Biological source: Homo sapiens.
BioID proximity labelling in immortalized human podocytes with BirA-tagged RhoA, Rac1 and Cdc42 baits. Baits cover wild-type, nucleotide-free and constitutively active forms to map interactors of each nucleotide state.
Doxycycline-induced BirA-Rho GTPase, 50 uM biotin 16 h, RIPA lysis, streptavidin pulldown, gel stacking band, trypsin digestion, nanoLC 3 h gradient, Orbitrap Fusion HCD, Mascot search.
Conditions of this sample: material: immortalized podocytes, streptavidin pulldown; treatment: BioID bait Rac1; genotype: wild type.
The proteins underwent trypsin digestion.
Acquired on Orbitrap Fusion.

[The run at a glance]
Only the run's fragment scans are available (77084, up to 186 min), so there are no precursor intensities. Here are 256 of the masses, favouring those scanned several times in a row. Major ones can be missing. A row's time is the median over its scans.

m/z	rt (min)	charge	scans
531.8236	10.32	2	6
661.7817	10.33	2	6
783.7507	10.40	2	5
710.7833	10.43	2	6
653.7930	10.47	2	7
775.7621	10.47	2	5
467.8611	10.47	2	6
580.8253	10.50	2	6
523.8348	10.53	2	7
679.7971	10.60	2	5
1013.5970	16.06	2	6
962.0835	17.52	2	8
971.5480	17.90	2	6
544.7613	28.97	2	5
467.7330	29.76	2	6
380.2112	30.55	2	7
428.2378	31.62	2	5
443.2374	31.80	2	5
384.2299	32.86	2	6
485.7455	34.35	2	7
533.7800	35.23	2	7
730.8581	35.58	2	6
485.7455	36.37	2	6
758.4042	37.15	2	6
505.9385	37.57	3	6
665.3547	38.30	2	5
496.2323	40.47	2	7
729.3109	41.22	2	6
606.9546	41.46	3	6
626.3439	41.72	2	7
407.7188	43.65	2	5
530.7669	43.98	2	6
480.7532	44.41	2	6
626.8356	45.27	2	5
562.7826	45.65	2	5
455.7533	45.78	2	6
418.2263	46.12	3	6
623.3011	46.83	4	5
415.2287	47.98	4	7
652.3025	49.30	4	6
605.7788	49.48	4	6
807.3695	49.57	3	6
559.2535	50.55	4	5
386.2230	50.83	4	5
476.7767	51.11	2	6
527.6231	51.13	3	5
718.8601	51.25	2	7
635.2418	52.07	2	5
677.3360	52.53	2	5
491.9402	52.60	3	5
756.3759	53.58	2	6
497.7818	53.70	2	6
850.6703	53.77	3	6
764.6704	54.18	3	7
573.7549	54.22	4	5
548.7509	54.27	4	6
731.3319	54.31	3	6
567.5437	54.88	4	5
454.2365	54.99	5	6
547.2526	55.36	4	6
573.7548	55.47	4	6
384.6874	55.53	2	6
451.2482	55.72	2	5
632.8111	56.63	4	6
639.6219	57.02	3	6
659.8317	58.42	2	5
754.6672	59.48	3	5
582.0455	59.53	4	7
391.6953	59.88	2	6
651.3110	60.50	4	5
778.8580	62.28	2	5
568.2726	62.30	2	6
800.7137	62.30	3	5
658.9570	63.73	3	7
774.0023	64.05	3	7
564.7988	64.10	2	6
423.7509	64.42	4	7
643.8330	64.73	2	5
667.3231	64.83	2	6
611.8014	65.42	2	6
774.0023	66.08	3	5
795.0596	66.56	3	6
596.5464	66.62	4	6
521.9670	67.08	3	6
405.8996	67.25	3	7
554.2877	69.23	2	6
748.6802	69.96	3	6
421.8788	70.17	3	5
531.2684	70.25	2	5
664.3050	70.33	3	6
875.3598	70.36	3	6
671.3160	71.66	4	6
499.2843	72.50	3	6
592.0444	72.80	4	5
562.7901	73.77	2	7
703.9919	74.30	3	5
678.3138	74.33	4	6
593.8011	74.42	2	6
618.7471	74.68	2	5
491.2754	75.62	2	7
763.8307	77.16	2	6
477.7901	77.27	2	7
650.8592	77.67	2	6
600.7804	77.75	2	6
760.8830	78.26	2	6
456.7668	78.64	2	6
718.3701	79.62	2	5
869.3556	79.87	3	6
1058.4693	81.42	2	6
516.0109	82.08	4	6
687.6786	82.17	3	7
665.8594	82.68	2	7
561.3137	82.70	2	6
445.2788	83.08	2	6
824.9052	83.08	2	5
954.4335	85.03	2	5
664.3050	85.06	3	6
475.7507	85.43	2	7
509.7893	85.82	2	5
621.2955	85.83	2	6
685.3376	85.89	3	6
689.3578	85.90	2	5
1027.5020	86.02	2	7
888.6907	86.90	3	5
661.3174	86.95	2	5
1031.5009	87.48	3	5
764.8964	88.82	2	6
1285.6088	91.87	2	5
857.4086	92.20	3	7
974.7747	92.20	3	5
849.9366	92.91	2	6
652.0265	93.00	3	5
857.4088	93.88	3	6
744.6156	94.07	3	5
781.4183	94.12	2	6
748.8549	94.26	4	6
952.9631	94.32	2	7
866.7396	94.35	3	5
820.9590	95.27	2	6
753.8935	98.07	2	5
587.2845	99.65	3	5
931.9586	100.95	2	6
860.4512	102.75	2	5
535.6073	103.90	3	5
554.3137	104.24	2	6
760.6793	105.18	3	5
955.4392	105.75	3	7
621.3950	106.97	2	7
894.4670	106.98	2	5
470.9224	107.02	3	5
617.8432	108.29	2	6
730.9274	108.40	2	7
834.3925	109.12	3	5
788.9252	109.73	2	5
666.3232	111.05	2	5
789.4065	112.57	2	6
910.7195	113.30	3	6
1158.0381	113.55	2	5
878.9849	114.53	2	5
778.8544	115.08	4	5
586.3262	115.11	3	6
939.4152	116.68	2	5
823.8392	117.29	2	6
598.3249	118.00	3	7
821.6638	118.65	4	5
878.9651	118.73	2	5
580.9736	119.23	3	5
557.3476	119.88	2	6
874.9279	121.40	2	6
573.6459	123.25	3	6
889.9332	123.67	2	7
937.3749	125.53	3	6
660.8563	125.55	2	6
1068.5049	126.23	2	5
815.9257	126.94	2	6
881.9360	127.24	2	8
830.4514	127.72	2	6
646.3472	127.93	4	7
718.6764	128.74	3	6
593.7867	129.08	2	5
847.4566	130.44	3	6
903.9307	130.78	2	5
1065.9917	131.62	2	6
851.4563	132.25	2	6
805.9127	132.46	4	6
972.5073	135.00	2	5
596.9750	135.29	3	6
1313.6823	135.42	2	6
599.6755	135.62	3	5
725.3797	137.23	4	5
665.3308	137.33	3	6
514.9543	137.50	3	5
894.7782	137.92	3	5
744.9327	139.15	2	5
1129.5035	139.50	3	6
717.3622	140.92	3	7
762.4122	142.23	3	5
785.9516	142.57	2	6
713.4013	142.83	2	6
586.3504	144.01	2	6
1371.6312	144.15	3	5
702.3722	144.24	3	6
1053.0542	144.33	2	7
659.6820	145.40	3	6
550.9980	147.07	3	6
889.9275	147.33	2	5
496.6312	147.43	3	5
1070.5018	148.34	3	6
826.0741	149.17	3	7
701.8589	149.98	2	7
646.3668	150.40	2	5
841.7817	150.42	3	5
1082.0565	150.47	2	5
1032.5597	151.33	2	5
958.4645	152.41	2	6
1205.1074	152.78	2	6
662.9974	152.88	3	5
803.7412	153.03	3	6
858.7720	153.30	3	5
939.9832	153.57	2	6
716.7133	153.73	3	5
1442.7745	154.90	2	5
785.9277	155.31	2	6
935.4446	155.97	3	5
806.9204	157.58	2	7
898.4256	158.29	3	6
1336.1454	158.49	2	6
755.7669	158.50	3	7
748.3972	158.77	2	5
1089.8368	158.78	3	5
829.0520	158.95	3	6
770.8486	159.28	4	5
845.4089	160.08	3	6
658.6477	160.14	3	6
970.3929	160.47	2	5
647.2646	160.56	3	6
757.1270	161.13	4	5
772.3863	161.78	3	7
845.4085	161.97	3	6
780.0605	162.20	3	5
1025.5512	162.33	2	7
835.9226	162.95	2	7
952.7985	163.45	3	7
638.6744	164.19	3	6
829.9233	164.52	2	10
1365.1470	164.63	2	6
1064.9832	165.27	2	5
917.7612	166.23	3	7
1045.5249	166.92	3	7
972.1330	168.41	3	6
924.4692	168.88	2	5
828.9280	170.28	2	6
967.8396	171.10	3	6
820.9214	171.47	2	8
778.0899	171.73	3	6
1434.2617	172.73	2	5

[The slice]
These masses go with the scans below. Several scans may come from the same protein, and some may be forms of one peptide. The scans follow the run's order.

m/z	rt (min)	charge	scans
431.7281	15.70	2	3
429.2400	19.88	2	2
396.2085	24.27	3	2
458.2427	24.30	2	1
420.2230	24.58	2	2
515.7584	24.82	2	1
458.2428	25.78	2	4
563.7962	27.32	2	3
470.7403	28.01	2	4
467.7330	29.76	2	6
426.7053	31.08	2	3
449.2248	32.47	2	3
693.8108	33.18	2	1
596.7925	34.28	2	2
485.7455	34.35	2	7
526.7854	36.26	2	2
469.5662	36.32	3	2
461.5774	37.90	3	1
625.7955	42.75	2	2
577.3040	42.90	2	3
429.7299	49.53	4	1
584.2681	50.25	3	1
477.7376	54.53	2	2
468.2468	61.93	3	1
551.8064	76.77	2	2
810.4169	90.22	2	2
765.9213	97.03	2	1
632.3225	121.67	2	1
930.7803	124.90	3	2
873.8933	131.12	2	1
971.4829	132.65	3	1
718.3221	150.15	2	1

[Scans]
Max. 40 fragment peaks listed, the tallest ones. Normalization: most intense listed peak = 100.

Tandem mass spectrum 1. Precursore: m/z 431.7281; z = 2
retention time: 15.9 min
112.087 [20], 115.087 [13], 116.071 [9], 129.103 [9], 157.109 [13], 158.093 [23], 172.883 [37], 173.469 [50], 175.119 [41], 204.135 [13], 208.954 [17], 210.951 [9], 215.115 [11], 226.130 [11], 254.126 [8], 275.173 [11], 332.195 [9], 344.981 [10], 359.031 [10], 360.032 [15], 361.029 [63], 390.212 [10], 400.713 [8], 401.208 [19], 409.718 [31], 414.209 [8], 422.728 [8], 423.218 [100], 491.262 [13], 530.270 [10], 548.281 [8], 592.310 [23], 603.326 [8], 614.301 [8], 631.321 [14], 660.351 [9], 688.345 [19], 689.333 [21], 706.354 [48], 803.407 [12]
Candidate peptides:
- RNTTGTGR | 99%
From: Large ribosomal subunit protein eL37 (RPL37, P61927)
Fragment annotation: {"112.087": "imm(R-17)", "157.109": "y1-18", "158.093": "y1-17", "175.119": "y1", "215.115": "y2-17", "254.126": "b2-17", "390.212": "y4", "422.728": "precursor-18^2", "423.218": "precursor-17^2", "491.262": "y5", "530.270": "b5", "592.310": "y6", "603.326": "a6", "631.321": "b6", "660.351": "a7", "688.345": "b7", "689.333": "y7-17", "706.354": "y7"}

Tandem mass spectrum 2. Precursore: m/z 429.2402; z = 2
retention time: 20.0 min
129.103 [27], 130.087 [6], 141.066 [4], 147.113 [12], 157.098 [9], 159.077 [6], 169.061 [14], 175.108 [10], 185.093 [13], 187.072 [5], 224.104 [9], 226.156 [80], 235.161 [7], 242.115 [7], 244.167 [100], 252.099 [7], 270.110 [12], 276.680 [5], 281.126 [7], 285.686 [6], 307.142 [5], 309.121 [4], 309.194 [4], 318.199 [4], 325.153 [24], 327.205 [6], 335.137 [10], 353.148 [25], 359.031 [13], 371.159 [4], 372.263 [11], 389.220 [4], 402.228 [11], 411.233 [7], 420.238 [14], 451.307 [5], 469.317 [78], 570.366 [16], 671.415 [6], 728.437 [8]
Candidate peptides:
- EGTTPKPK | 99%
From: Large ribosomal subunit protein eL37 (RPL37, P61927)
Fragment annotation: {"129.103": "y1-18", "130.087": "y1-17", "147.113": "y1", "159.077": "a2", "169.061": "b2-18", "187.072": "b2", "226.156": "y2-18", "235.161": "y4^2", "244.167": "y2", "270.110": "b3-18", "276.680": "y5-18^2", "285.686": "y5^2", "327.205": "y6-18^2", "371.159": "b4-18", "372.263": "y3", "420.238": "precursor-18^2", "451.307": "y4-18", "469.317": "y4", "570.366": "y5", "671.415": "y6", "728.437": "y7"}

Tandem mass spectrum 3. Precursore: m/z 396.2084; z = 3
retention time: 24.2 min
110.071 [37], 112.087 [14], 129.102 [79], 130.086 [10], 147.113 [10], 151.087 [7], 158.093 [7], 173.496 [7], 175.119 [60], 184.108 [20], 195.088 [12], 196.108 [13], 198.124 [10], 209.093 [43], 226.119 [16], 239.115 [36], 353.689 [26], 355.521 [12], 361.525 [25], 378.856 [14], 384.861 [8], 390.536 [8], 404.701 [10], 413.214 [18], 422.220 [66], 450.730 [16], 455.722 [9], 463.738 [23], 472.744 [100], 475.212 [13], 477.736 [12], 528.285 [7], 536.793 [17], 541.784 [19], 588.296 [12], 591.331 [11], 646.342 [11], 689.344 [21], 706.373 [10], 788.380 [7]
Candidate peptides:
- NKTHTLC[Carboxymethyl]RR | 99%
From: Large ribosomal subunit protein eL37 (RPL37, P61927)
Fragment annotation: {"110.071": "imm(H)", "112.087": "imm(R-17)", "158.093": "y1-17", "175.119": "y1", "226.119": "b2-17", "239.115": "int. TH", "353.689": "y5^2", "390.536": "precursor-17^3", "413.214": "y6-18^2", "422.220": "y6^2", "463.738": "y7-18^2", "472.744": "y7^2", "475.212": "y3-17", "536.793": "y8^2", "588.296": "y4-17", "689.344": "y5-17", "706.373": "y5"}

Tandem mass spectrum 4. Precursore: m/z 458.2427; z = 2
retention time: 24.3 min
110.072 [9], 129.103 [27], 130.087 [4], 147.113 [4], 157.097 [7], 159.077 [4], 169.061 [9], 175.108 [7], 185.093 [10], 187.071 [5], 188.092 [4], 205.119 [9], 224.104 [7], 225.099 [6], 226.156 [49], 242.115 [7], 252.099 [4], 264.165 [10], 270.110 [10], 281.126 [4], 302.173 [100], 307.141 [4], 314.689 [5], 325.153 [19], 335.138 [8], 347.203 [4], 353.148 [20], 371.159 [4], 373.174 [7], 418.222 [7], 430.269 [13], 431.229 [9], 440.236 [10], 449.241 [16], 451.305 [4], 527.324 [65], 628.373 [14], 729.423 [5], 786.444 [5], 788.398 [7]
Candidate peptides:
- EGTTPK[Carboxymethyl]PK | 40%
- EGTTPKPK[Carboxymethyl] | 10%
These differ only in where the modification sits.
From: Large ribosomal subunit protein eL37 (RPL37, P61927), if the peptide is right
Fragment annotation under the best match: {"129.103": "y1-18", "130.087": "y1-17", "147.113": "y1", "159.077": "a2", "169.061": "b2-18", "187.071": "b2", "226.156": "y2-18", "264.165": "y4^2", "270.110": "b3-18", "314.689": "y5^2", "371.159": "b4-18", "430.269": "y3", "449.241": "precursor-18^2", "527.324": "y4", "628.373": "y5", "729.423": "y6", "786.444": "y7"}

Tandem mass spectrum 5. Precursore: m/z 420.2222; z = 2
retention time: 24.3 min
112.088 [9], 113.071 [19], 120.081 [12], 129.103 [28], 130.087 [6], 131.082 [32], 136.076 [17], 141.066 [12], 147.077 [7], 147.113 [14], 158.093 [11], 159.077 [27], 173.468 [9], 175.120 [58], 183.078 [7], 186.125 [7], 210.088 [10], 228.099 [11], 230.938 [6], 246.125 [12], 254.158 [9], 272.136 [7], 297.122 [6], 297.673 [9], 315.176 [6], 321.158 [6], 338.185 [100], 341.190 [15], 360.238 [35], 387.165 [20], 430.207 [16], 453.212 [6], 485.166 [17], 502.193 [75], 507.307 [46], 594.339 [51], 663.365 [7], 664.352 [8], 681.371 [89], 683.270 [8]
Candidate peptides:
- GTSSFGKR | 99%
From: Large ribosomal subunit protein eL37 (RPL37, P61927)
Fragment annotation: {"112.088": "imm(R-17)", "120.081": "imm(F)", "131.082": "a2", "141.066": "b2-18", "158.093": "y1-17", "159.077": "b2", "175.120": "y1", "186.125": "int. GK", "228.099": "b3-18", "254.158": "y4^2", "297.673": "y5^2", "341.190": "y6^2", "360.238": "y3", "507.307": "y4", "594.339": "y5", "663.365": "y6-18", "681.371": "y6"}

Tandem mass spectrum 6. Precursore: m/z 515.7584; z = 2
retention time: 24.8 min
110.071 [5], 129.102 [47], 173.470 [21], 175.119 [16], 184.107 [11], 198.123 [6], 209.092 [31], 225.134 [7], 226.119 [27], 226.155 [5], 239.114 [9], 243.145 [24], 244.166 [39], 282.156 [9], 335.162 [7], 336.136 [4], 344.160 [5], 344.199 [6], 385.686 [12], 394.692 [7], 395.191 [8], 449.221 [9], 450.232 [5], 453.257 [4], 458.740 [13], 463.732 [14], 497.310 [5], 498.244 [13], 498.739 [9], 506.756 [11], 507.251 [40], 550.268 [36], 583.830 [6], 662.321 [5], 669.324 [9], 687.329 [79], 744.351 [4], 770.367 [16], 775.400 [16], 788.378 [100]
Against scan 3, this peptide measures about 156.10 Da lighter. Shared peaks include scan 3's y1. Moved by the same mass, divided by the ion's charge: that scan's y5 to 550.268 (y4 here), y7^2 to 394.692 (y6^2 here), y8^2 to 458.740 (y7^2 here).
Candidate peptides:
- NKTHTLC[Carboxymethyl]R | 99%
From: Large ribosomal subunit protein eL37 (RPL37, P61927)
Fragment annotation: {"110.071": "imm(H)", "175.119": "y1", "225.134": "b2-18", "226.119": "b2-17", "239.114": "int. TH", "243.145": "b2", "335.162": "y5-18^2", "336.136": "y2", "385.686": "y6-18^2", "394.692": "y6^2", "449.221": "y3", "458.740": "y7^2", "506.756": "precursor-18^2", "507.251": "precursor-17^2", "550.268": "y4", "669.324": "y5-18", "687.329": "y5", "770.367": "y6-18", "788.378": "y6"}

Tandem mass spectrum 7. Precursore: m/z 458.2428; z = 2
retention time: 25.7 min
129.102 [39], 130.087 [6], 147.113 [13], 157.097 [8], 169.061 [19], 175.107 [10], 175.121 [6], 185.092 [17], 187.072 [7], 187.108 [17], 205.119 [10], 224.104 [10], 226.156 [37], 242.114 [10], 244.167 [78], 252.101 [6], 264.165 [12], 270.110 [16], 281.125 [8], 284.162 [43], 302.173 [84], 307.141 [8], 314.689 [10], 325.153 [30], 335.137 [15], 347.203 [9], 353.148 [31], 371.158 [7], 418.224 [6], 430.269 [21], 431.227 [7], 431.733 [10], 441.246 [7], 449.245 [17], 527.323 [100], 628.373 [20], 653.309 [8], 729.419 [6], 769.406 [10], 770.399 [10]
Compared with scan 2, the neutral mass is about 58.01 Da heavier. The peaks in common include that scan's b2, y1 and y2. Shifted by that mass, divided by the ion's charge: that scan's y3 to 430.269, y4 to 527.323, y4^2 to 264.165, y5 to 628.373, y5^2 to 314.689.
Candidate peptides:
- EGTTPK[Carboxymethyl]PK | 70%
From: Large ribosomal subunit protein eL37 (RPL37, P61927), if the peptide is right
Fragment annotation: {"129.102": "y1-18", "130.087": "y1-17", "147.113": "y1", "169.061": "b2-18", "187.072": "b2", "226.156": "y2-18", "244.167": "y2", "264.165": "y4^2", "270.110": "b3-18", "284.162": "int. PK[Carboxymethyl]", "314.689": "y5^2", "371.158": "b4-18", "430.269": "y3", "449.245": "precursor-18^2", "527.323": "y4", "628.373": "y5", "729.419": "y6"}

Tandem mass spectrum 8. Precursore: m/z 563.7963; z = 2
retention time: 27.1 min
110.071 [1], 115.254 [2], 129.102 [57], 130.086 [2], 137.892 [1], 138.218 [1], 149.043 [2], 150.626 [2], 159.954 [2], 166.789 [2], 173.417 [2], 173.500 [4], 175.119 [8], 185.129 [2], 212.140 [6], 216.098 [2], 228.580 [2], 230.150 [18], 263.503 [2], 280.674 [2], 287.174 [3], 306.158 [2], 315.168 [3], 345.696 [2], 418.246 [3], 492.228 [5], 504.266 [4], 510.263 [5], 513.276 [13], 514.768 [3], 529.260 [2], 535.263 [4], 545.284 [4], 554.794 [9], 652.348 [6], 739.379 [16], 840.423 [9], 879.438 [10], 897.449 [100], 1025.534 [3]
Candidate peptides:
- TKGTSSFGK[Carboxymethyl]R | 75%
From: Large ribosomal subunit protein eL37 (RPL37, P61927), if the peptide is right
Fragment annotation: {"175.119": "y1", "212.140": "b2-18", "230.150": "b2", "287.174": "b3", "418.246": "y3", "504.266": "y9-18^2", "513.276": "y9^2", "554.794": "precursor-18^2", "652.348": "y5", "739.379": "y6", "840.423": "y7", "879.438": "y8-18", "897.449": "y8", "1025.534": "y9"}

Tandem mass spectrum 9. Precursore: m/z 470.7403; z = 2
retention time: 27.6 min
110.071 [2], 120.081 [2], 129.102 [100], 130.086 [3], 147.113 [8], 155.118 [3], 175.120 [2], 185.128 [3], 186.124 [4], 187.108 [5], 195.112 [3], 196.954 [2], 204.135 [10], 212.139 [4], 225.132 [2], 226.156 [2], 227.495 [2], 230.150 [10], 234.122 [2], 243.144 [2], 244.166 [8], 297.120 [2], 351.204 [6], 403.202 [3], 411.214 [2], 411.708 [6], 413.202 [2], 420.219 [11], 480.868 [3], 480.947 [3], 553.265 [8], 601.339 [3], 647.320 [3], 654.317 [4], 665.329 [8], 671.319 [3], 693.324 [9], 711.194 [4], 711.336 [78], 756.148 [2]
Candidate peptides:
- TKGTS[Formyl]SFGK | 45%
- TKGTSS[Formyl]FGK | 45%
These differ only in where the modification sits.
From: Large ribosomal subunit protein eL37 (RPL37, P61927)
Fragment annotation under the best match: {"120.081": "imm(F)", "129.102": "y1-18", "130.086": "y1-17", "147.113": "y1", "186.124": "y2-18", "187.108": "y2-17", "204.135": "y2", "212.139": "b2-18", "230.150": "b2", "351.204": "y3", "411.214": "y8-18^2", "411.708": "y8-17^2", "420.219": "y8^2", "553.265": "y5", "654.317": "y6", "693.324": "y7-18", "711.336": "y7"}

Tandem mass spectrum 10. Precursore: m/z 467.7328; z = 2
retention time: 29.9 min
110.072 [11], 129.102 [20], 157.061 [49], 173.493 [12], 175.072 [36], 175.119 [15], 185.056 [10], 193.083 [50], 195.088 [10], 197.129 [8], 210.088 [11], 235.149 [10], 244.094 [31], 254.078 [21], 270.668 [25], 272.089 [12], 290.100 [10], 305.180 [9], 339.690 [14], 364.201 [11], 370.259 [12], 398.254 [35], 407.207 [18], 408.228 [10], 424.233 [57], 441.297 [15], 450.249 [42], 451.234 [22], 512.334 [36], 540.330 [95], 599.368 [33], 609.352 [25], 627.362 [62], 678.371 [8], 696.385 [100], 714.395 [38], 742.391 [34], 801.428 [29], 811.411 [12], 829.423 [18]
Candidate peptides:
- RAAVAASS[Formyl]SS | 75%
- RAAVAASSS[Formyl]S | 10%
These differ only in where the modification sits.
From: Large ribosomal subunit protein eL37 (RPL37, P61927)
Fragment annotation under the best match: {"175.072": "y2-18", "193.083": "y2", "235.149": "b5^2", "270.668": "b6^2", "290.100": "y3-18", "305.180": "b7-18^2", "370.259": "a4", "398.254": "b4", "512.334": "a6", "540.330": "b6", "599.368": "a7", "609.352": "b7-18", "627.362": "b7", "714.395": "a8", "742.391": "b8", "801.428": "a9", "811.411": "b9-18", "829.423": "b9"}

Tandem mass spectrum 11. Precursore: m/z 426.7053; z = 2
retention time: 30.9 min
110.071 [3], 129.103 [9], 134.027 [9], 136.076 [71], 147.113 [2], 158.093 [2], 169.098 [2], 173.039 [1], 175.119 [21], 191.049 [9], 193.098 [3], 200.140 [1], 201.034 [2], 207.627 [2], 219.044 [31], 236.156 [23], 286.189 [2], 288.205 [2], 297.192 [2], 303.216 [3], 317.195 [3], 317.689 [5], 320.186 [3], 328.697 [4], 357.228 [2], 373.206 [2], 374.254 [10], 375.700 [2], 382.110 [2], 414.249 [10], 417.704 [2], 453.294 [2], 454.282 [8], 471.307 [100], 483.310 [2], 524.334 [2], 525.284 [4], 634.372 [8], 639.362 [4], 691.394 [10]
Candidate peptides:
- C[Carboxymethyl]GYPAKR | 99%
From: Large ribosomal subunit protein eL37 (RPL37, P61927)
Fragment annotation: {"134.027": "a1", "136.076": "imm(Y)", "158.093": "y1-17", "169.098": "int. PA", "175.119": "y1", "191.049": "a2", "200.140": "int. AK", "201.034": "b2-18", "219.044": "b2", "236.156": "y4^2", "286.189": "y2-17", "297.192": "int. PAK", "303.216": "y2", "317.689": "y5^2", "357.228": "y3-17", "374.254": "y3", "382.110": "b3", "417.704": "precursor-18^2", "453.294": "y4-18", "454.282": "y4-17", "471.307": "y4", "634.372": "y5", "691.394": "y6"}

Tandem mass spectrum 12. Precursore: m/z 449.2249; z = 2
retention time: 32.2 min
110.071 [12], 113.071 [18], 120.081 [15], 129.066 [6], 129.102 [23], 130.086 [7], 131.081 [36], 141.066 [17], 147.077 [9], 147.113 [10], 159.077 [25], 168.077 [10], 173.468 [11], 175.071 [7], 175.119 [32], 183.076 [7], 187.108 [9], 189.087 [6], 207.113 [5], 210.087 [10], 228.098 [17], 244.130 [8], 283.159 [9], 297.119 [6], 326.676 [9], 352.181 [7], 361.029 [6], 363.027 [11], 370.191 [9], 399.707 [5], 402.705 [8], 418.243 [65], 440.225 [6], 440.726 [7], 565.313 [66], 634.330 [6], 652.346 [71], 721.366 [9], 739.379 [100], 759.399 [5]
Relative to scan 5, the neutral mass is about 58.01 Da heavier. Shared peaks include that scan's b2 and y1. Moved by the same mass, divided by the ion's charge: that scan's y3 to 418.243, y4 to 565.313, y4^2 to 283.159, y5 to 652.346, y5^2 to 326.676.
Candidate peptides:
- GTSSFGK[Carboxymethyl]R | 75%
From: Large ribosomal subunit protein eL37 (RPL37, P61927), if the peptide is right
Fragment annotation: {"120.081": "imm(F)", "131.081": "a2", "141.066": "b2-18", "147.077": "int. SS-28", "159.077": "b2", "175.071": "int. SS", "175.119": "y1", "189.087": "int. TS", "228.098": "b3-18", "244.130": "int. GK[Carboxymethyl]", "283.159": "y4^2", "326.676": "y5^2", "370.191": "y6^2", "418.243": "y3", "440.225": "precursor-18^2", "440.726": "precursor-18^2 iso1", "565.313": "y4", "634.330": "y5-18", "652.346": "y5", "721.366": "y6-18", "739.379": "y6"}

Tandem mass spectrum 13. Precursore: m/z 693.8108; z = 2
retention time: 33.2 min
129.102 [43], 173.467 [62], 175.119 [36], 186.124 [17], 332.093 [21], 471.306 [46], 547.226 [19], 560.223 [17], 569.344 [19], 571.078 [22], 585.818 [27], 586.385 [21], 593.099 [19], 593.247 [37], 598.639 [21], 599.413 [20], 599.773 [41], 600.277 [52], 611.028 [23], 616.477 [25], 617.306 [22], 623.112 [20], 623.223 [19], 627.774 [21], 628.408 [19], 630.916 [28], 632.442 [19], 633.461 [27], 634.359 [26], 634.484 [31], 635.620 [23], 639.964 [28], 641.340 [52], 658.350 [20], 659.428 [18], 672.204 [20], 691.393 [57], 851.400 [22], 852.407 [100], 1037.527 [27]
Relative to scan 11, the neutral mass is about 534.21 Da heavier. Shared peaks include scan 11's y1, y4 and y6.
Candidate peptides:
- STC[Carboxymethyl]GKC[Carboxymethyl]GYPAKR | 99%
From: Large ribosomal subunit protein eL37 (RPL37, P61927)
Fragment annotation: {"175.119": "y1", "332.093": "b3-18", "471.306": "y4", "599.773": "y10^2", "600.277": "y10^2 iso1", "691.393": "y6", "852.407": "y7", "1037.527": "y9"}

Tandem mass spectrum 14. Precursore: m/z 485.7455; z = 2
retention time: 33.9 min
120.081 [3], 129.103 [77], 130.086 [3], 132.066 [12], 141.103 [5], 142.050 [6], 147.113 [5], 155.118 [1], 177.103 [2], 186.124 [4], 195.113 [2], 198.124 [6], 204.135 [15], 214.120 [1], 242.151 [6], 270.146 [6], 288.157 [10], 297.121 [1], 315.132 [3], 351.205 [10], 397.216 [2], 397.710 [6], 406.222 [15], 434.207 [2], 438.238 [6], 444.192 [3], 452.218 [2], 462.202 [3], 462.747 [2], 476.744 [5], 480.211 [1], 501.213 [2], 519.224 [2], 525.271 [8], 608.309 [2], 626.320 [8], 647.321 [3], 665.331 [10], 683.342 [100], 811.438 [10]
Candidate peptides: unassigned

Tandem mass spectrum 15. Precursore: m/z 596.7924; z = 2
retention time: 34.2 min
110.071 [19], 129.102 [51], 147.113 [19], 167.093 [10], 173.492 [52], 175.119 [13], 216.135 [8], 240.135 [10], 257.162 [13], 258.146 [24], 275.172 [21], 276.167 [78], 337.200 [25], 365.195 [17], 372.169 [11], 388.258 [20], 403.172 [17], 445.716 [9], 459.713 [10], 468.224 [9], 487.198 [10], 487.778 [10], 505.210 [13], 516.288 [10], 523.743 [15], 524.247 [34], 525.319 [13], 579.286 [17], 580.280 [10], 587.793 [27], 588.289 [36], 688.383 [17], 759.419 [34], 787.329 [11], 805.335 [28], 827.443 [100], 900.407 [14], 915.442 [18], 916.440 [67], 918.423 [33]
Candidate peptides:
- C[Carboxymethyl]GSKAYHLQK | 99%
From: Large ribosomal subunit protein eL37 (RPL37, P61927)
Fragment annotation: {"110.071": "imm(H)", "129.102": "y1-18", "147.113": "y1", "216.135": "int. SK", "257.162": "y2-18", "258.146": "y2-17", "275.172": "y2", "372.169": "int. AYH", "388.258": "y3", "403.172": "b7^2", "459.713": "b8^2", "487.198": "b5-18", "487.778": "y8^2", "505.210": "b5", "516.288": "y9^2", "523.743": "b9^2", "525.319": "y4", "587.793": "precursor-18^2", "588.289": "precursor-18^2 iso1", "688.383": "y5", "759.419": "y6", "787.329": "b7-18", "805.335": "b7", "900.407": "b8-18", "918.423": "b8"}

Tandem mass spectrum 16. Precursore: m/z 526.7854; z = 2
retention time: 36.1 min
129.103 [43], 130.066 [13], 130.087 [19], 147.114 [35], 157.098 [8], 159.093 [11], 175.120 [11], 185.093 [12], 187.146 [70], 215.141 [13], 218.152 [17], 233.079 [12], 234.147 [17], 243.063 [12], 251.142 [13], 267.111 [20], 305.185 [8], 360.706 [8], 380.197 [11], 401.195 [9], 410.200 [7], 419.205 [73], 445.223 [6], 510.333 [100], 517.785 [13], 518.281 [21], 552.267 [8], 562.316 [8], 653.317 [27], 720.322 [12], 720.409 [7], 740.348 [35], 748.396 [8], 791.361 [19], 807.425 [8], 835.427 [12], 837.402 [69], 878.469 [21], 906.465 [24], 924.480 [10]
Candidate peptides:
- RKYNWSAK | 99%
From: Large ribosomal subunit protein eL37 (RPL37, P61927)
Fragment annotation: {"129.103": "y1-18", "130.087": "y1-17", "147.114": "y1", "159.093": "imm(W)", "218.152": "y2", "305.185": "y3", "445.223": "b7-17^2", "517.785": "precursor-18^2", "518.281": "precursor-17^2", "562.316": "b4", "748.396": "b5", "835.427": "b6", "878.469": "a7", "906.465": "b7"}
Probably mixed in: TLPSTSSSGSK (2+, m/z 526.27): b2 215.141, y2 234.147, y6 552.267, y7 653.317, y8 740.348, y9 837.402

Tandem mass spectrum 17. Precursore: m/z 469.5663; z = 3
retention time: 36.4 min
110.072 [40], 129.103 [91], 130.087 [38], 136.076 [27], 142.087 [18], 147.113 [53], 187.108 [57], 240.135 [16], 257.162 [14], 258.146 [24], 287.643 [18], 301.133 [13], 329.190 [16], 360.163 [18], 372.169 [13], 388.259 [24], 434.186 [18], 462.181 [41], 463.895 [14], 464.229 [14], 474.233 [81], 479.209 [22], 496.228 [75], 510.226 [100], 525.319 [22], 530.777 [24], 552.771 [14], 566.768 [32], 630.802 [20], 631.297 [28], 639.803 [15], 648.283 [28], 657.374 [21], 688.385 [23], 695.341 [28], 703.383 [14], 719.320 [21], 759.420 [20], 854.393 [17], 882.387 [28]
Relative to scan 15, the neutral mass is about 214.11 Da heavier. Recurring here: scan 15's y1, y3, y4, y5 and y6. Moved by the same mass, divided by the ion's charge: that scan's b5 to 719.320 (b6 here), b7^2 to 510.226 (b8^2 here), b8^2 to 566.768 (b9^2 here), b9^2 to 630.802 (b10^2 here).
Candidate peptides:
- RC[Carboxymethyl]GSK[Carboxymethyl]AYHLQK | 75%
From: Large ribosomal subunit protein eL37 (RPL37, P61927), if the peptide is right
Fragment annotation: {"110.072": "imm(H)", "129.103": "y1-18", "130.087": "y1-17", "136.076": "imm(Y)", "147.113": "y1", "257.162": "y2-18", "258.146": "y2-17", "301.133": "int. YH", "360.163": "b6^2", "372.169": "int. AYH", "388.259": "y3", "434.186": "a4", "462.181": "b4", "463.895": "precursor-17^3", "464.229": "precursor-17^3 iso1", "510.226": "b8^2", "525.319": "y4", "566.768": "b9^2", "630.802": "b10^2", "648.283": "b5", "688.385": "y5", "719.320": "b6", "759.420": "y6", "854.393": "a7", "882.387": "b7"}

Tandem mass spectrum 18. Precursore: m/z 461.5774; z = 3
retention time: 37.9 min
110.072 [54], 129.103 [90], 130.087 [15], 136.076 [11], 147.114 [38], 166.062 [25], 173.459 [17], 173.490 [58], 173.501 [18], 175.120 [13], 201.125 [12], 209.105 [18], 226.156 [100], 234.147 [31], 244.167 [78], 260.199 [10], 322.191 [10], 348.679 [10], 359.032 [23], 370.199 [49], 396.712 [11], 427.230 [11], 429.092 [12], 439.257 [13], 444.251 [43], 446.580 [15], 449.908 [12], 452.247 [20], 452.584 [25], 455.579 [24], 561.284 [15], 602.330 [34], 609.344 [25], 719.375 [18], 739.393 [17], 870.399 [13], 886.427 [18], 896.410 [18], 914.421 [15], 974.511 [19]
Candidate peptides:
- [Formyl]-HGFREGTTPKPK | 35%
From: Large ribosomal subunit protein eL37 (RPL37, P61927), if the peptide is right
Fragment annotation: {"110.072": "imm(H)", "129.103": "y1-18", "130.087": "y1-17", "147.114": "y1", "166.062": "b1", "226.156": "y2-18", "244.167": "y2", "455.579": "precursor-18^3", "561.284": "b10-18^2", "609.344": "y11^2", "886.427": "a8", "896.410": "b8-18", "914.421": "b8"}

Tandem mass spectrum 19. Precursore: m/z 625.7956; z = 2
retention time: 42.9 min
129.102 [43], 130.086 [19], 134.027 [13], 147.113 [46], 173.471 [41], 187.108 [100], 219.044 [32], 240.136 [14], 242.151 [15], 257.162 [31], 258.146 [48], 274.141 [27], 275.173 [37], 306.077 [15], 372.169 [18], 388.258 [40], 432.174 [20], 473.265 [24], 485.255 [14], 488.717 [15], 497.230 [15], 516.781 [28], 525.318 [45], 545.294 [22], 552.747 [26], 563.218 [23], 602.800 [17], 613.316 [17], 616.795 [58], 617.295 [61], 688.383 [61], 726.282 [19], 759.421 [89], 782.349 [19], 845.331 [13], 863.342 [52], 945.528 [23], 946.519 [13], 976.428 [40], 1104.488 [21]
Compared with scan 15, the neutral mass is about 58.01 Da heavier. Recurring here: scan 15's y1, y2, y3, y4, y5 and y6. Moved by the same mass, divided by the ion's charge: scan 15's b5 to 563.218, b7 to 863.342, b7^2 to 432.174, b8 to 976.428, b8^2 to 488.717.
Candidate peptides:
- C[Carboxymethyl]GSK[Carboxymethyl]AYHLQK | 75%
From: Large ribosomal subunit protein eL37 (RPL37, P61927), if the peptide is right
Fragment annotation: {"129.102": "y1-18", "130.086": "y1-17", "134.027": "a1", "147.113": "y1", "219.044": "b2", "242.151": "int. LQ", "257.162": "y2-18", "258.146": "y2-17", "274.141": "int. SK[Carboxymethyl]", "275.173": "y2", "306.077": "b3", "372.169": "int. AYH", "388.258": "y3", "432.174": "b7^2", "473.265": "y7^2", "485.255": "int. AYHL", "488.717": "b8^2", "516.781": "y8^2", "525.318": "y4", "545.294": "y9^2", "552.747": "b9^2", "563.218": "b5", "616.795": "precursor-18^2", "617.295": "precursor-18^2 iso1", "688.383": "y5", "726.282": "b6", "759.421": "y6", "845.331": "b7-18", "863.342": "b7", "945.528": "y7", "976.428": "b8", "1104.488": "b9"}

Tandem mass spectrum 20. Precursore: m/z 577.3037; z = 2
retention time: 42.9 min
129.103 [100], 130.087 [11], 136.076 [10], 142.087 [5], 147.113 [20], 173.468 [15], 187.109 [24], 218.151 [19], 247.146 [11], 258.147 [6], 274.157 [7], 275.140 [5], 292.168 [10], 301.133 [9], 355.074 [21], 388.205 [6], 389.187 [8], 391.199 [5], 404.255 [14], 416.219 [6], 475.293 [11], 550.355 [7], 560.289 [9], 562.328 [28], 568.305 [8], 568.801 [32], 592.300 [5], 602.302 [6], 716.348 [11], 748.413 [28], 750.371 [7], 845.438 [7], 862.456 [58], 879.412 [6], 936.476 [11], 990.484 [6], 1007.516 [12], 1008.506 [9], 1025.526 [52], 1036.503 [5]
Candidate peptides:
- KYNWSAK[Carboxymethyl]AK | 75%
From: Large ribosomal subunit protein eL37 (RPL37, P61927), if the peptide is right
Fragment annotation: {"129.103": "y1-18", "130.087": "y1-17", "136.076": "imm(Y)", "147.113": "y1", "218.151": "y2", "258.147": "int. AK[Carboxymethyl]", "274.157": "b2-18", "275.140": "b2-17", "292.168": "b2", "301.133": "int. NW", "388.205": "b3-18", "389.187": "b3-17", "404.255": "y3", "416.219": "int. SAK[Carboxymethyl]A", "475.293": "y4", "562.328": "y5", "568.305": "precursor-18^2", "568.801": "precursor-17^2", "592.300": "b4", "748.413": "y6", "750.371": "b6", "845.438": "y7-17", "862.456": "y7", "936.476": "b7", "990.484": "b8-17", "1007.516": "b8", "1008.506": "y8-17", "1025.526": "y8"}

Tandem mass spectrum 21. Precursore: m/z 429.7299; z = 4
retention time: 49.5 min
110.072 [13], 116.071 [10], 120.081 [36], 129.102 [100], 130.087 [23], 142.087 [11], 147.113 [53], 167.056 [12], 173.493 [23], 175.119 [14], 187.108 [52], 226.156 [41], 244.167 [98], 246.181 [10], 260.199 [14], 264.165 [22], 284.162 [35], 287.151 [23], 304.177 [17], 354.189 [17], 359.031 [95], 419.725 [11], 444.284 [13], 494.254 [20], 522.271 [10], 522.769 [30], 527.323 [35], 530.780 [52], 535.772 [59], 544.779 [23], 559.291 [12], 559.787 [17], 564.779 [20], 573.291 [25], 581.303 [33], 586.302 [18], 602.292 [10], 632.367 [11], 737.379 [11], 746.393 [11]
Candidate peptides:
- FRHGFREGTTPK[Carboxymethyl]PK | 40%
From: Large ribosomal subunit protein eL37 (RPL37, P61927), if the peptide is right
Fragment annotation: {"110.072": "imm(H)", "120.081": "imm(F)", "129.102": "y1-18", "130.087": "y1-17", "147.113": "y1", "226.156": "y2-18", "244.167": "y2", "264.165": "y4^2", "287.151": "b2-17", "304.177": "b2", "494.254": "b8^2", "527.323": "y4", "535.772": "b9-18^2", "544.779": "b9^2", "586.302": "b10-18^2"}

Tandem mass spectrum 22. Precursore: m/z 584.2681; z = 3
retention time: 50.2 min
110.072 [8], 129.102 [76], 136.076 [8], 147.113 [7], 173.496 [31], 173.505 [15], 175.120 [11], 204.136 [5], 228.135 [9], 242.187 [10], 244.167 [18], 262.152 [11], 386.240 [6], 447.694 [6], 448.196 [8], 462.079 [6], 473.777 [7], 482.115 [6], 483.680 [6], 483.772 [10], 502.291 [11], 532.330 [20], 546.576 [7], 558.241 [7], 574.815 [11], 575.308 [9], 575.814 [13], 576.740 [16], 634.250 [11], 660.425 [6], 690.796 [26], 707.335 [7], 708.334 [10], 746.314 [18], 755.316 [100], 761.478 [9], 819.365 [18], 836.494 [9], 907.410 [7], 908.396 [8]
Candidate peptides:
- LKEIDEEC[Carboxymethyl]RGEESR | 99%
From: Actin filament-associated protein 1-like 2 (AFAP1L2, Q8N4X5)
Fragment annotation: {"175.120": "y1", "242.187": "b2", "262.152": "y2", "447.694": "y7^2", "546.576": "y13^3", "576.740": "y9^2", "634.250": "y10^2", "690.796": "y11^2", "746.314": "y12-18^2", "755.316": "y12^2", "819.365": "y13^2"}

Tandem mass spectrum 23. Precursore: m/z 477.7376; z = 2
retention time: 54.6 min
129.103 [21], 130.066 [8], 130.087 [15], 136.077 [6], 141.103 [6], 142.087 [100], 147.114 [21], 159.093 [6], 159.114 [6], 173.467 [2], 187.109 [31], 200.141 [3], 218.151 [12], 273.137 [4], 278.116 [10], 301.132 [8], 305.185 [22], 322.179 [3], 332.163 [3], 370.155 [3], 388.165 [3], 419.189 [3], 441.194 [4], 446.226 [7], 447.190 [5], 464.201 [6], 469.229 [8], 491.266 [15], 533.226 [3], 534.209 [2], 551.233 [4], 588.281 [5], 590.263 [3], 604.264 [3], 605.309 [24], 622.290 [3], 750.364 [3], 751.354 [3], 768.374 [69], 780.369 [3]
Compared with scan 16, the neutral mass is about 98.10 Da lighter. The peaks in common include scan 16's y1, y2 and y3.
Candidate peptides:
- K[Carboxymethyl]YNWSAK | 75%
From: Large ribosomal subunit protein eL37 (RPL37, P61927), if the peptide is right
Fragment annotation: {"129.103": "y1-18", "130.087": "y1-17", "136.077": "imm(Y)", "147.114": "y1", "159.093": "imm(W)", "159.114": "a1", "200.141": "y2-18", "218.151": "y2", "273.137": "int. NW-28", "278.116": "int. YN", "301.132": "int. NW", "305.185": "y3", "322.179": "a2", "332.163": "b2-18", "370.155": "int. NWS-18", "388.165": "int. NWS", "447.190": "b3-17", "469.229": "precursor-17^2", "491.266": "y4", "551.233": "int. YNWS", "588.281": "y5-17", "605.309": "y5", "750.364": "y6-18", "751.354": "y6-17", "768.374": "y6"}

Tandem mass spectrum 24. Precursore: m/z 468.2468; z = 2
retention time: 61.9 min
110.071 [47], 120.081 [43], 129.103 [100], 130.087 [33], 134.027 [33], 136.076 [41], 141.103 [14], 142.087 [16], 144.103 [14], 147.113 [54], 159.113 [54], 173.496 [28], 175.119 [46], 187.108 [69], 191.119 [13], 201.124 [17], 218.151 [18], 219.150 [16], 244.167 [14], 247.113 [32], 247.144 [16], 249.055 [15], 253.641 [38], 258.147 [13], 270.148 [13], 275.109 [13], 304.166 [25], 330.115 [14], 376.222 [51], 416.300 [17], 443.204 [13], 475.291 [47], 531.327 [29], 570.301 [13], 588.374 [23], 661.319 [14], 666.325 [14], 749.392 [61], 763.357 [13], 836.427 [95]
Candidate peptides:
- VSC[Carboxymethyl]IVSAAK | 99%
From: Actin filament-associated protein 1-like 2 (AFAP1L2, Q8N4X5)
Fragment annotation: {"129.103": "y1-18", "130.087": "y1-17", "147.113": "y1", "159.113": "a2", "187.108": "b2", "201.124": "y2-17", "218.151": "y2", "247.113": "int. C[Carboxymethyl]I-28", "249.055": "int. SC[Carboxymethyl]", "258.147": "int. VSA", "275.109": "int. C[Carboxymethyl]I", "330.115": "b3-18", "376.222": "y4", "443.204": "b4-18", "475.291": "y5", "588.374": "y6", "749.392": "y7", "836.427": "y8"}

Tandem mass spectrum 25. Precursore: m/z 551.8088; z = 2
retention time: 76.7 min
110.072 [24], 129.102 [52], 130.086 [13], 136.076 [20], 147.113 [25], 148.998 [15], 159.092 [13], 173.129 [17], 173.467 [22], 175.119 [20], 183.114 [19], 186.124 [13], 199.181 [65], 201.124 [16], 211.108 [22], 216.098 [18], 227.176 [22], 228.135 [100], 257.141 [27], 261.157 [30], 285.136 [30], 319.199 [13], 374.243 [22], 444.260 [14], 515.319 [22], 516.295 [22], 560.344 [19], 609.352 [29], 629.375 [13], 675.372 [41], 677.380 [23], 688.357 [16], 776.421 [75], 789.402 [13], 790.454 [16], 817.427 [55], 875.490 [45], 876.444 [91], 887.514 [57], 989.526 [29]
Candidate peptides:
- LNVTDSVINK | 99%
From: Serine/threonine-protein kinase RIO1 (RIOK1, Q9BRS2)
Fragment annotation: {"129.102": "y1-18", "130.086": "y1-17", "147.113": "y1", "211.108": "b2-17", "228.135": "b2", "261.157": "y2", "374.243": "y3", "560.344": "y5", "675.372": "y6", "776.421": "y7", "875.490": "y8", "989.526": "y9"}

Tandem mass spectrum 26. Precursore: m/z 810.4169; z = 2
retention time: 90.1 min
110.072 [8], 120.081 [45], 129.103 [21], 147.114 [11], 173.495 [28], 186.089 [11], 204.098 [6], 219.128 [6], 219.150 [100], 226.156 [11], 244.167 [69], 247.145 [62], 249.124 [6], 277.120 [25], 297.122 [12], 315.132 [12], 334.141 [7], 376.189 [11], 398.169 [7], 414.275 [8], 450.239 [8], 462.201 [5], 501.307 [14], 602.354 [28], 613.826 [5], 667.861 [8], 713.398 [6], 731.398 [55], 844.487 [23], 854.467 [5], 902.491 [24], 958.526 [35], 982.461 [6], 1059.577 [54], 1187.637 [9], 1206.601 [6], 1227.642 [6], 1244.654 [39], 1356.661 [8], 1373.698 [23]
Candidate peptides:
- VFEGQTNIETSGLPK | 99%
From: SH3 domain-containing protein 19 (SH3D19, Q5HYK7)
Fragment annotation: {"120.081": "imm(F)", "129.103": "y1-18", "147.114": "y1", "186.089": "int. GQ", "219.150": "a2", "226.156": "y2-18", "244.167": "y2", "247.145": "b2", "249.124": "int. FE-28", "277.120": "int. FE", "297.122": "int. EGQ-18", "315.132": "int. EGQ", "334.141": "int. FEG", "376.189": "b3", "414.275": "y4", "462.201": "int. FEGQ", "501.307": "y5", "602.354": "y6", "613.826": "y12-18^2", "731.398": "y7", "844.487": "y8", "958.526": "y9", "1059.577": "y10", "1187.637": "y11", "1244.654": "y12", "1356.661": "y13-17", "1373.698": "y13"}

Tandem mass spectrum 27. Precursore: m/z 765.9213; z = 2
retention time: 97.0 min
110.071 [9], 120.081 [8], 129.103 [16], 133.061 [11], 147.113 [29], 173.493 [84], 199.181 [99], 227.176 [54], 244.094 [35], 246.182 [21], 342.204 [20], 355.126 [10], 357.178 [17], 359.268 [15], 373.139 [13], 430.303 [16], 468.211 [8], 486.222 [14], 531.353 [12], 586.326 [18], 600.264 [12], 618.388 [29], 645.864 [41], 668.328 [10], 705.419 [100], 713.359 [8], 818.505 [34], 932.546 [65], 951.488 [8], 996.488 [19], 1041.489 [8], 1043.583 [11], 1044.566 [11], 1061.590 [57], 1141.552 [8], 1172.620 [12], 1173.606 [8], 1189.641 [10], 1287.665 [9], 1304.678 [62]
Candidate peptides:
- ILDQENLSSTALVK | 99%
From: Actin filament-associated protein 1-like 2 (AFAP1L2, Q8N4X5)
Fragment annotation: {"129.103": "y1-18", "147.113": "y1", "199.181": "a2", "227.176": "b2", "244.094": "int. DQ", "246.182": "y2", "342.204": "b3", "355.126": "int. DQE-18", "357.178": "int. LDQ", "359.268": "y3", "373.139": "int. DQE", "430.303": "y4", "486.222": "int. LDQE", "531.353": "y5", "586.326": "y11-18^2", "618.388": "y6", "705.419": "y7", "713.359": "b6", "818.505": "y8", "932.546": "y9", "1043.583": "y10-18", "1044.566": "y10-17", "1061.590": "y10", "1172.620": "y11-17", "1189.641": "y11", "1287.665": "y12-17", "1304.678": "y12"}

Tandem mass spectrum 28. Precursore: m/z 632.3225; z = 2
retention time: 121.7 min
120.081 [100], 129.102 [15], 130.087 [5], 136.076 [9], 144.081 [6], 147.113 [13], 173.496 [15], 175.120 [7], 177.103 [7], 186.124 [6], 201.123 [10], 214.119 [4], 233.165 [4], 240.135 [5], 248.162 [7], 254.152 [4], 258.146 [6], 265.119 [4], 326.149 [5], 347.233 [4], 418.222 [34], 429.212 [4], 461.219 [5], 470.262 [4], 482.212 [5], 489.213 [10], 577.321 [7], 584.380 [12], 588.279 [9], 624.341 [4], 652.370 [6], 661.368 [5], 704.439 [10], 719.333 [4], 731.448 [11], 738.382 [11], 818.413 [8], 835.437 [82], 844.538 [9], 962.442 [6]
Candidate peptides:
- [Gln->pyro-Glu]-QGLFPNNYVTK | 99%
From: Unconventional myosin-Ie (MYO1E, Q12965)
Fragment annotation: {"120.081": "imm(F)", "129.102": "y1-18", "130.087": "y1-17", "136.076": "imm(Y)", "147.113": "y1", "201.123": "int. VT", "248.162": "y2", "254.152": "a3", "265.119": "b3-17", "326.149": "int. PNN", "347.233": "y3", "418.222": "y7^2", "429.212": "b4", "489.213": "int. PNNY", "588.279": "int. PNNYV", "624.341": "y5", "738.382": "y6", "818.413": "y7-17", "835.437": "y7"}

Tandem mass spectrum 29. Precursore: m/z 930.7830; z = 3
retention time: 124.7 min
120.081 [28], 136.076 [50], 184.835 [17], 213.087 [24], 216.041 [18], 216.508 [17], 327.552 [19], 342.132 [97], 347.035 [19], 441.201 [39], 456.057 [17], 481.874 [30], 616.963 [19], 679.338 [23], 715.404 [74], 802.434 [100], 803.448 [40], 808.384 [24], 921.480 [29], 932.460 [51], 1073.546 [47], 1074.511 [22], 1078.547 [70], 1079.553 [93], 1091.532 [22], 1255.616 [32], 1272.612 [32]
Candidate peptides:
- EGILHEELSTYPDEVFESPSEAALK | 90%
From: Inactive rhomboid protein 1 (RHBDF1, Q96CC6)
Fragment annotation: {"120.081": "imm(F)", "136.076": "imm(Y)", "213.087": "int. PD", "342.132": "int. PDE", "441.201": "int. PDEV", "679.338": "b6", "715.404": "y7", "802.434": "y8", "808.384": "b7", "921.480": "b8", "1078.547": "y10", "1079.553": "y10 iso1", "1091.532": "b10-18", "1272.612": "b11"}

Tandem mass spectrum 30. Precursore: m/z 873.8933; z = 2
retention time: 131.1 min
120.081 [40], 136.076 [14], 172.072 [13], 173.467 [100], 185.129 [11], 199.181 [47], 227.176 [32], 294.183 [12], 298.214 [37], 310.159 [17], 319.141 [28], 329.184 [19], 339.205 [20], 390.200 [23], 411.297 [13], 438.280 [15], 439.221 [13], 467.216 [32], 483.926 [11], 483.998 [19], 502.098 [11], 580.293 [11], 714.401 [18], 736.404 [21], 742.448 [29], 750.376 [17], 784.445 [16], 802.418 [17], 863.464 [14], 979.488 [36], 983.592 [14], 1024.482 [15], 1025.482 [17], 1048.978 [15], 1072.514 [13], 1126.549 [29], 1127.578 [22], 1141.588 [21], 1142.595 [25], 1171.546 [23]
Candidate peptides:
- NGFEQFC[Carboxymethyl]INFVNEK | 99%
From: Unconventional myosin-Ie (MYO1E, Q12965) (or a close relative)
Fragment annotation: {"120.081": "imm(F)", "172.072": "b2", "319.141": "b3", "390.200": "y3", "750.376": "y6", "863.464": "y7", "1024.482": "y8", "1025.482": "y8 iso1", "1171.546": "y9"}

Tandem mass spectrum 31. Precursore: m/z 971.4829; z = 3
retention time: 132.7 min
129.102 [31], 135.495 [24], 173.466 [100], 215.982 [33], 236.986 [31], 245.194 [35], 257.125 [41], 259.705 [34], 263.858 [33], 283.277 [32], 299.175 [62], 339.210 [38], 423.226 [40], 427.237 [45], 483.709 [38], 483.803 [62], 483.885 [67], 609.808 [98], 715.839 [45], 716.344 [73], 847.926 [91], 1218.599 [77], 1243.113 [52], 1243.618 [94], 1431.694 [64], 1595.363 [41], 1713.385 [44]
Candidate peptides:
- VAQQPLSLVGC[Carboxymethyl]EVVPDPSPDHLYSFR isolated at M+1 | 60%
From: Actin filament-associated protein 1-like 2 (AFAP1L2, Q8N4X5), if the peptide is right
Fragment annotation: {"299.175": "b3", "427.237": "b4", "609.808": "y10^2", "715.839": "y12^2", "716.344": "y12^2 iso1", "1218.599": "y10", "1243.113": "y22^2", "1243.618": "b23-17^2"}

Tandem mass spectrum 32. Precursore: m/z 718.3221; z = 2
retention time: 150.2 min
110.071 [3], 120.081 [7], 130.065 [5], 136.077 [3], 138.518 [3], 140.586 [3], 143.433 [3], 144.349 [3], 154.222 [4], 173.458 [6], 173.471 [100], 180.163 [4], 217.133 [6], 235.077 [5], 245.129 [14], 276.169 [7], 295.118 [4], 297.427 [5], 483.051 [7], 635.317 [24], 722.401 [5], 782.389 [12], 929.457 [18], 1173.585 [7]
Candidate peptides:
- TC[Carboxymethyl]PFFFPFDTR | 99%
From: E3 ubiquitin-protein ligase TRIP12 (TRIP12, Q14669)
Fragment annotation: {"120.081": "imm(F)", "235.077": "a2", "276.169": "y2", "635.317": "y5", "782.389": "y6", "929.457": "y7", "1173.585": "y9"}

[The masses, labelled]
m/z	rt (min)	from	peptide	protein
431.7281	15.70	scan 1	RNTTGTGR	RPL37
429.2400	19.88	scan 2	EGTTPKPK	RPL37
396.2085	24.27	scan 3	NKTHTLC[Carboxymethyl]RR	RPL37
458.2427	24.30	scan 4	EGTTPK[Carboxymethyl]PK (only a guess)	RPL37, if the peptide is right
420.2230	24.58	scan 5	GTSSFGKR	RPL37
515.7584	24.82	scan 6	NKTHTLC[Carboxymethyl]R	RPL37
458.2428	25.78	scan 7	EGTTPK[Carboxymethyl]PK (uncertain)	RPL37, if the peptide is right
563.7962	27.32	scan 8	TKGTSSFGK[Carboxymethyl]R (uncertain)	RPL37, if the peptide is right
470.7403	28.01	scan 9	TKGTS[Formyl]SFGK (site uncertain)	RPL37
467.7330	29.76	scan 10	RAAVAASS[Formyl]SS (site uncertain)	RPL37
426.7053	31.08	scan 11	C[Carboxymethyl]GYPAKR	RPL37
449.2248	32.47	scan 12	GTSSFGK[Carboxymethyl]R (uncertain)	RPL37, if the peptide is right
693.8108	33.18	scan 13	STC[Carboxymethyl]GKC[Carboxymethyl]GYPAKR	RPL37
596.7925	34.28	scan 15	C[Carboxymethyl]GSKAYHLQK	RPL37
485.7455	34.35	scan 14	no label	-
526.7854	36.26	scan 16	RKYNWSAK	RPL37
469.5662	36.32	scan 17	RC[Carboxymethyl]GSK[Carboxymethyl]AYHLQK (uncertain)	RPL37, if the peptide is right
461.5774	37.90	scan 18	[Formyl]-HGFREGTTPKPK (only a guess)	RPL37, if the peptide is right
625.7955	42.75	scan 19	C[Carboxymethyl]GSK[Carboxymethyl]AYHLQK (uncertain)	RPL37, if the peptide is right
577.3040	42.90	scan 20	KYNWSAK[Carboxymethyl]AK (uncertain)	RPL37, if the peptide is right
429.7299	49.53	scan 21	FRHGFREGTTPK[Carboxymethyl]PK (only a guess)	RPL37, if the peptide is right
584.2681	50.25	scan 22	LKEIDEEC[Carboxymethyl]RGEESR	AFAP1L2
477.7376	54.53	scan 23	K[Carboxymethyl]YNWSAK (uncertain)	RPL37, if the peptide is right
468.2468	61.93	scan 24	VSC[Carboxymethyl]IVSAAK	AFAP1L2
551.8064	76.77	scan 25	LNVTDSVINK	RIOK1
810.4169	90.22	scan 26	VFEGQTNIETSGLPK	SH3D19
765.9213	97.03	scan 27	ILDQENLSSTALVK	AFAP1L2
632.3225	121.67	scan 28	[Gln->pyro-Glu]-QGLFPNNYVTK	MYO1E
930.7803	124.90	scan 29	EGILHEELSTYPDEVFESPSEAALK	RHBDF1
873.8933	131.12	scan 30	NGFEQFC[Carboxymethyl]INFVNEK	MYO1E (or a close relative)
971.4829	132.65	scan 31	VAQQPLSLVGC[Carboxymethyl]EVVPDPSPDHLYSFR isolated at M+1 (uncertain)	AFAP1L2, if the peptide is right
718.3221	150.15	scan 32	TC[Carboxymethyl]PFFFPFDTR	TRIP12

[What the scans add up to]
- Scans 1, 2, 3, 5, 6, 9, 10, 11, 13, 15 and 16: 11 peptides of Large ribosomal subunit protein eL37 (RPL37, P61927). These scans cover residues 2-11, 13-43, 45-52, 56-63 and 80-97 of its 97 residues. Scans 4, 7, 8, 12, 17, 18, 19, 20, 21 and 23 may belong here too.
- Scans 22, 24 and 27: 3 peptides of Actin filament-associated protein 1-like 2 (AFAP1L2, Q8N4X5). These scans cover residues 20-33, 465-473 and 716-729 of its 818 residues. Scan 31 may belong here too.
- Scans 28 and 30: 2 peptides of Unconventional myosin-Ie (MYO1E, Q12965). These scans cover residues 398-411 and 1097-1107 of its 1108 residues. 1 of the peptides could also come from a close relative.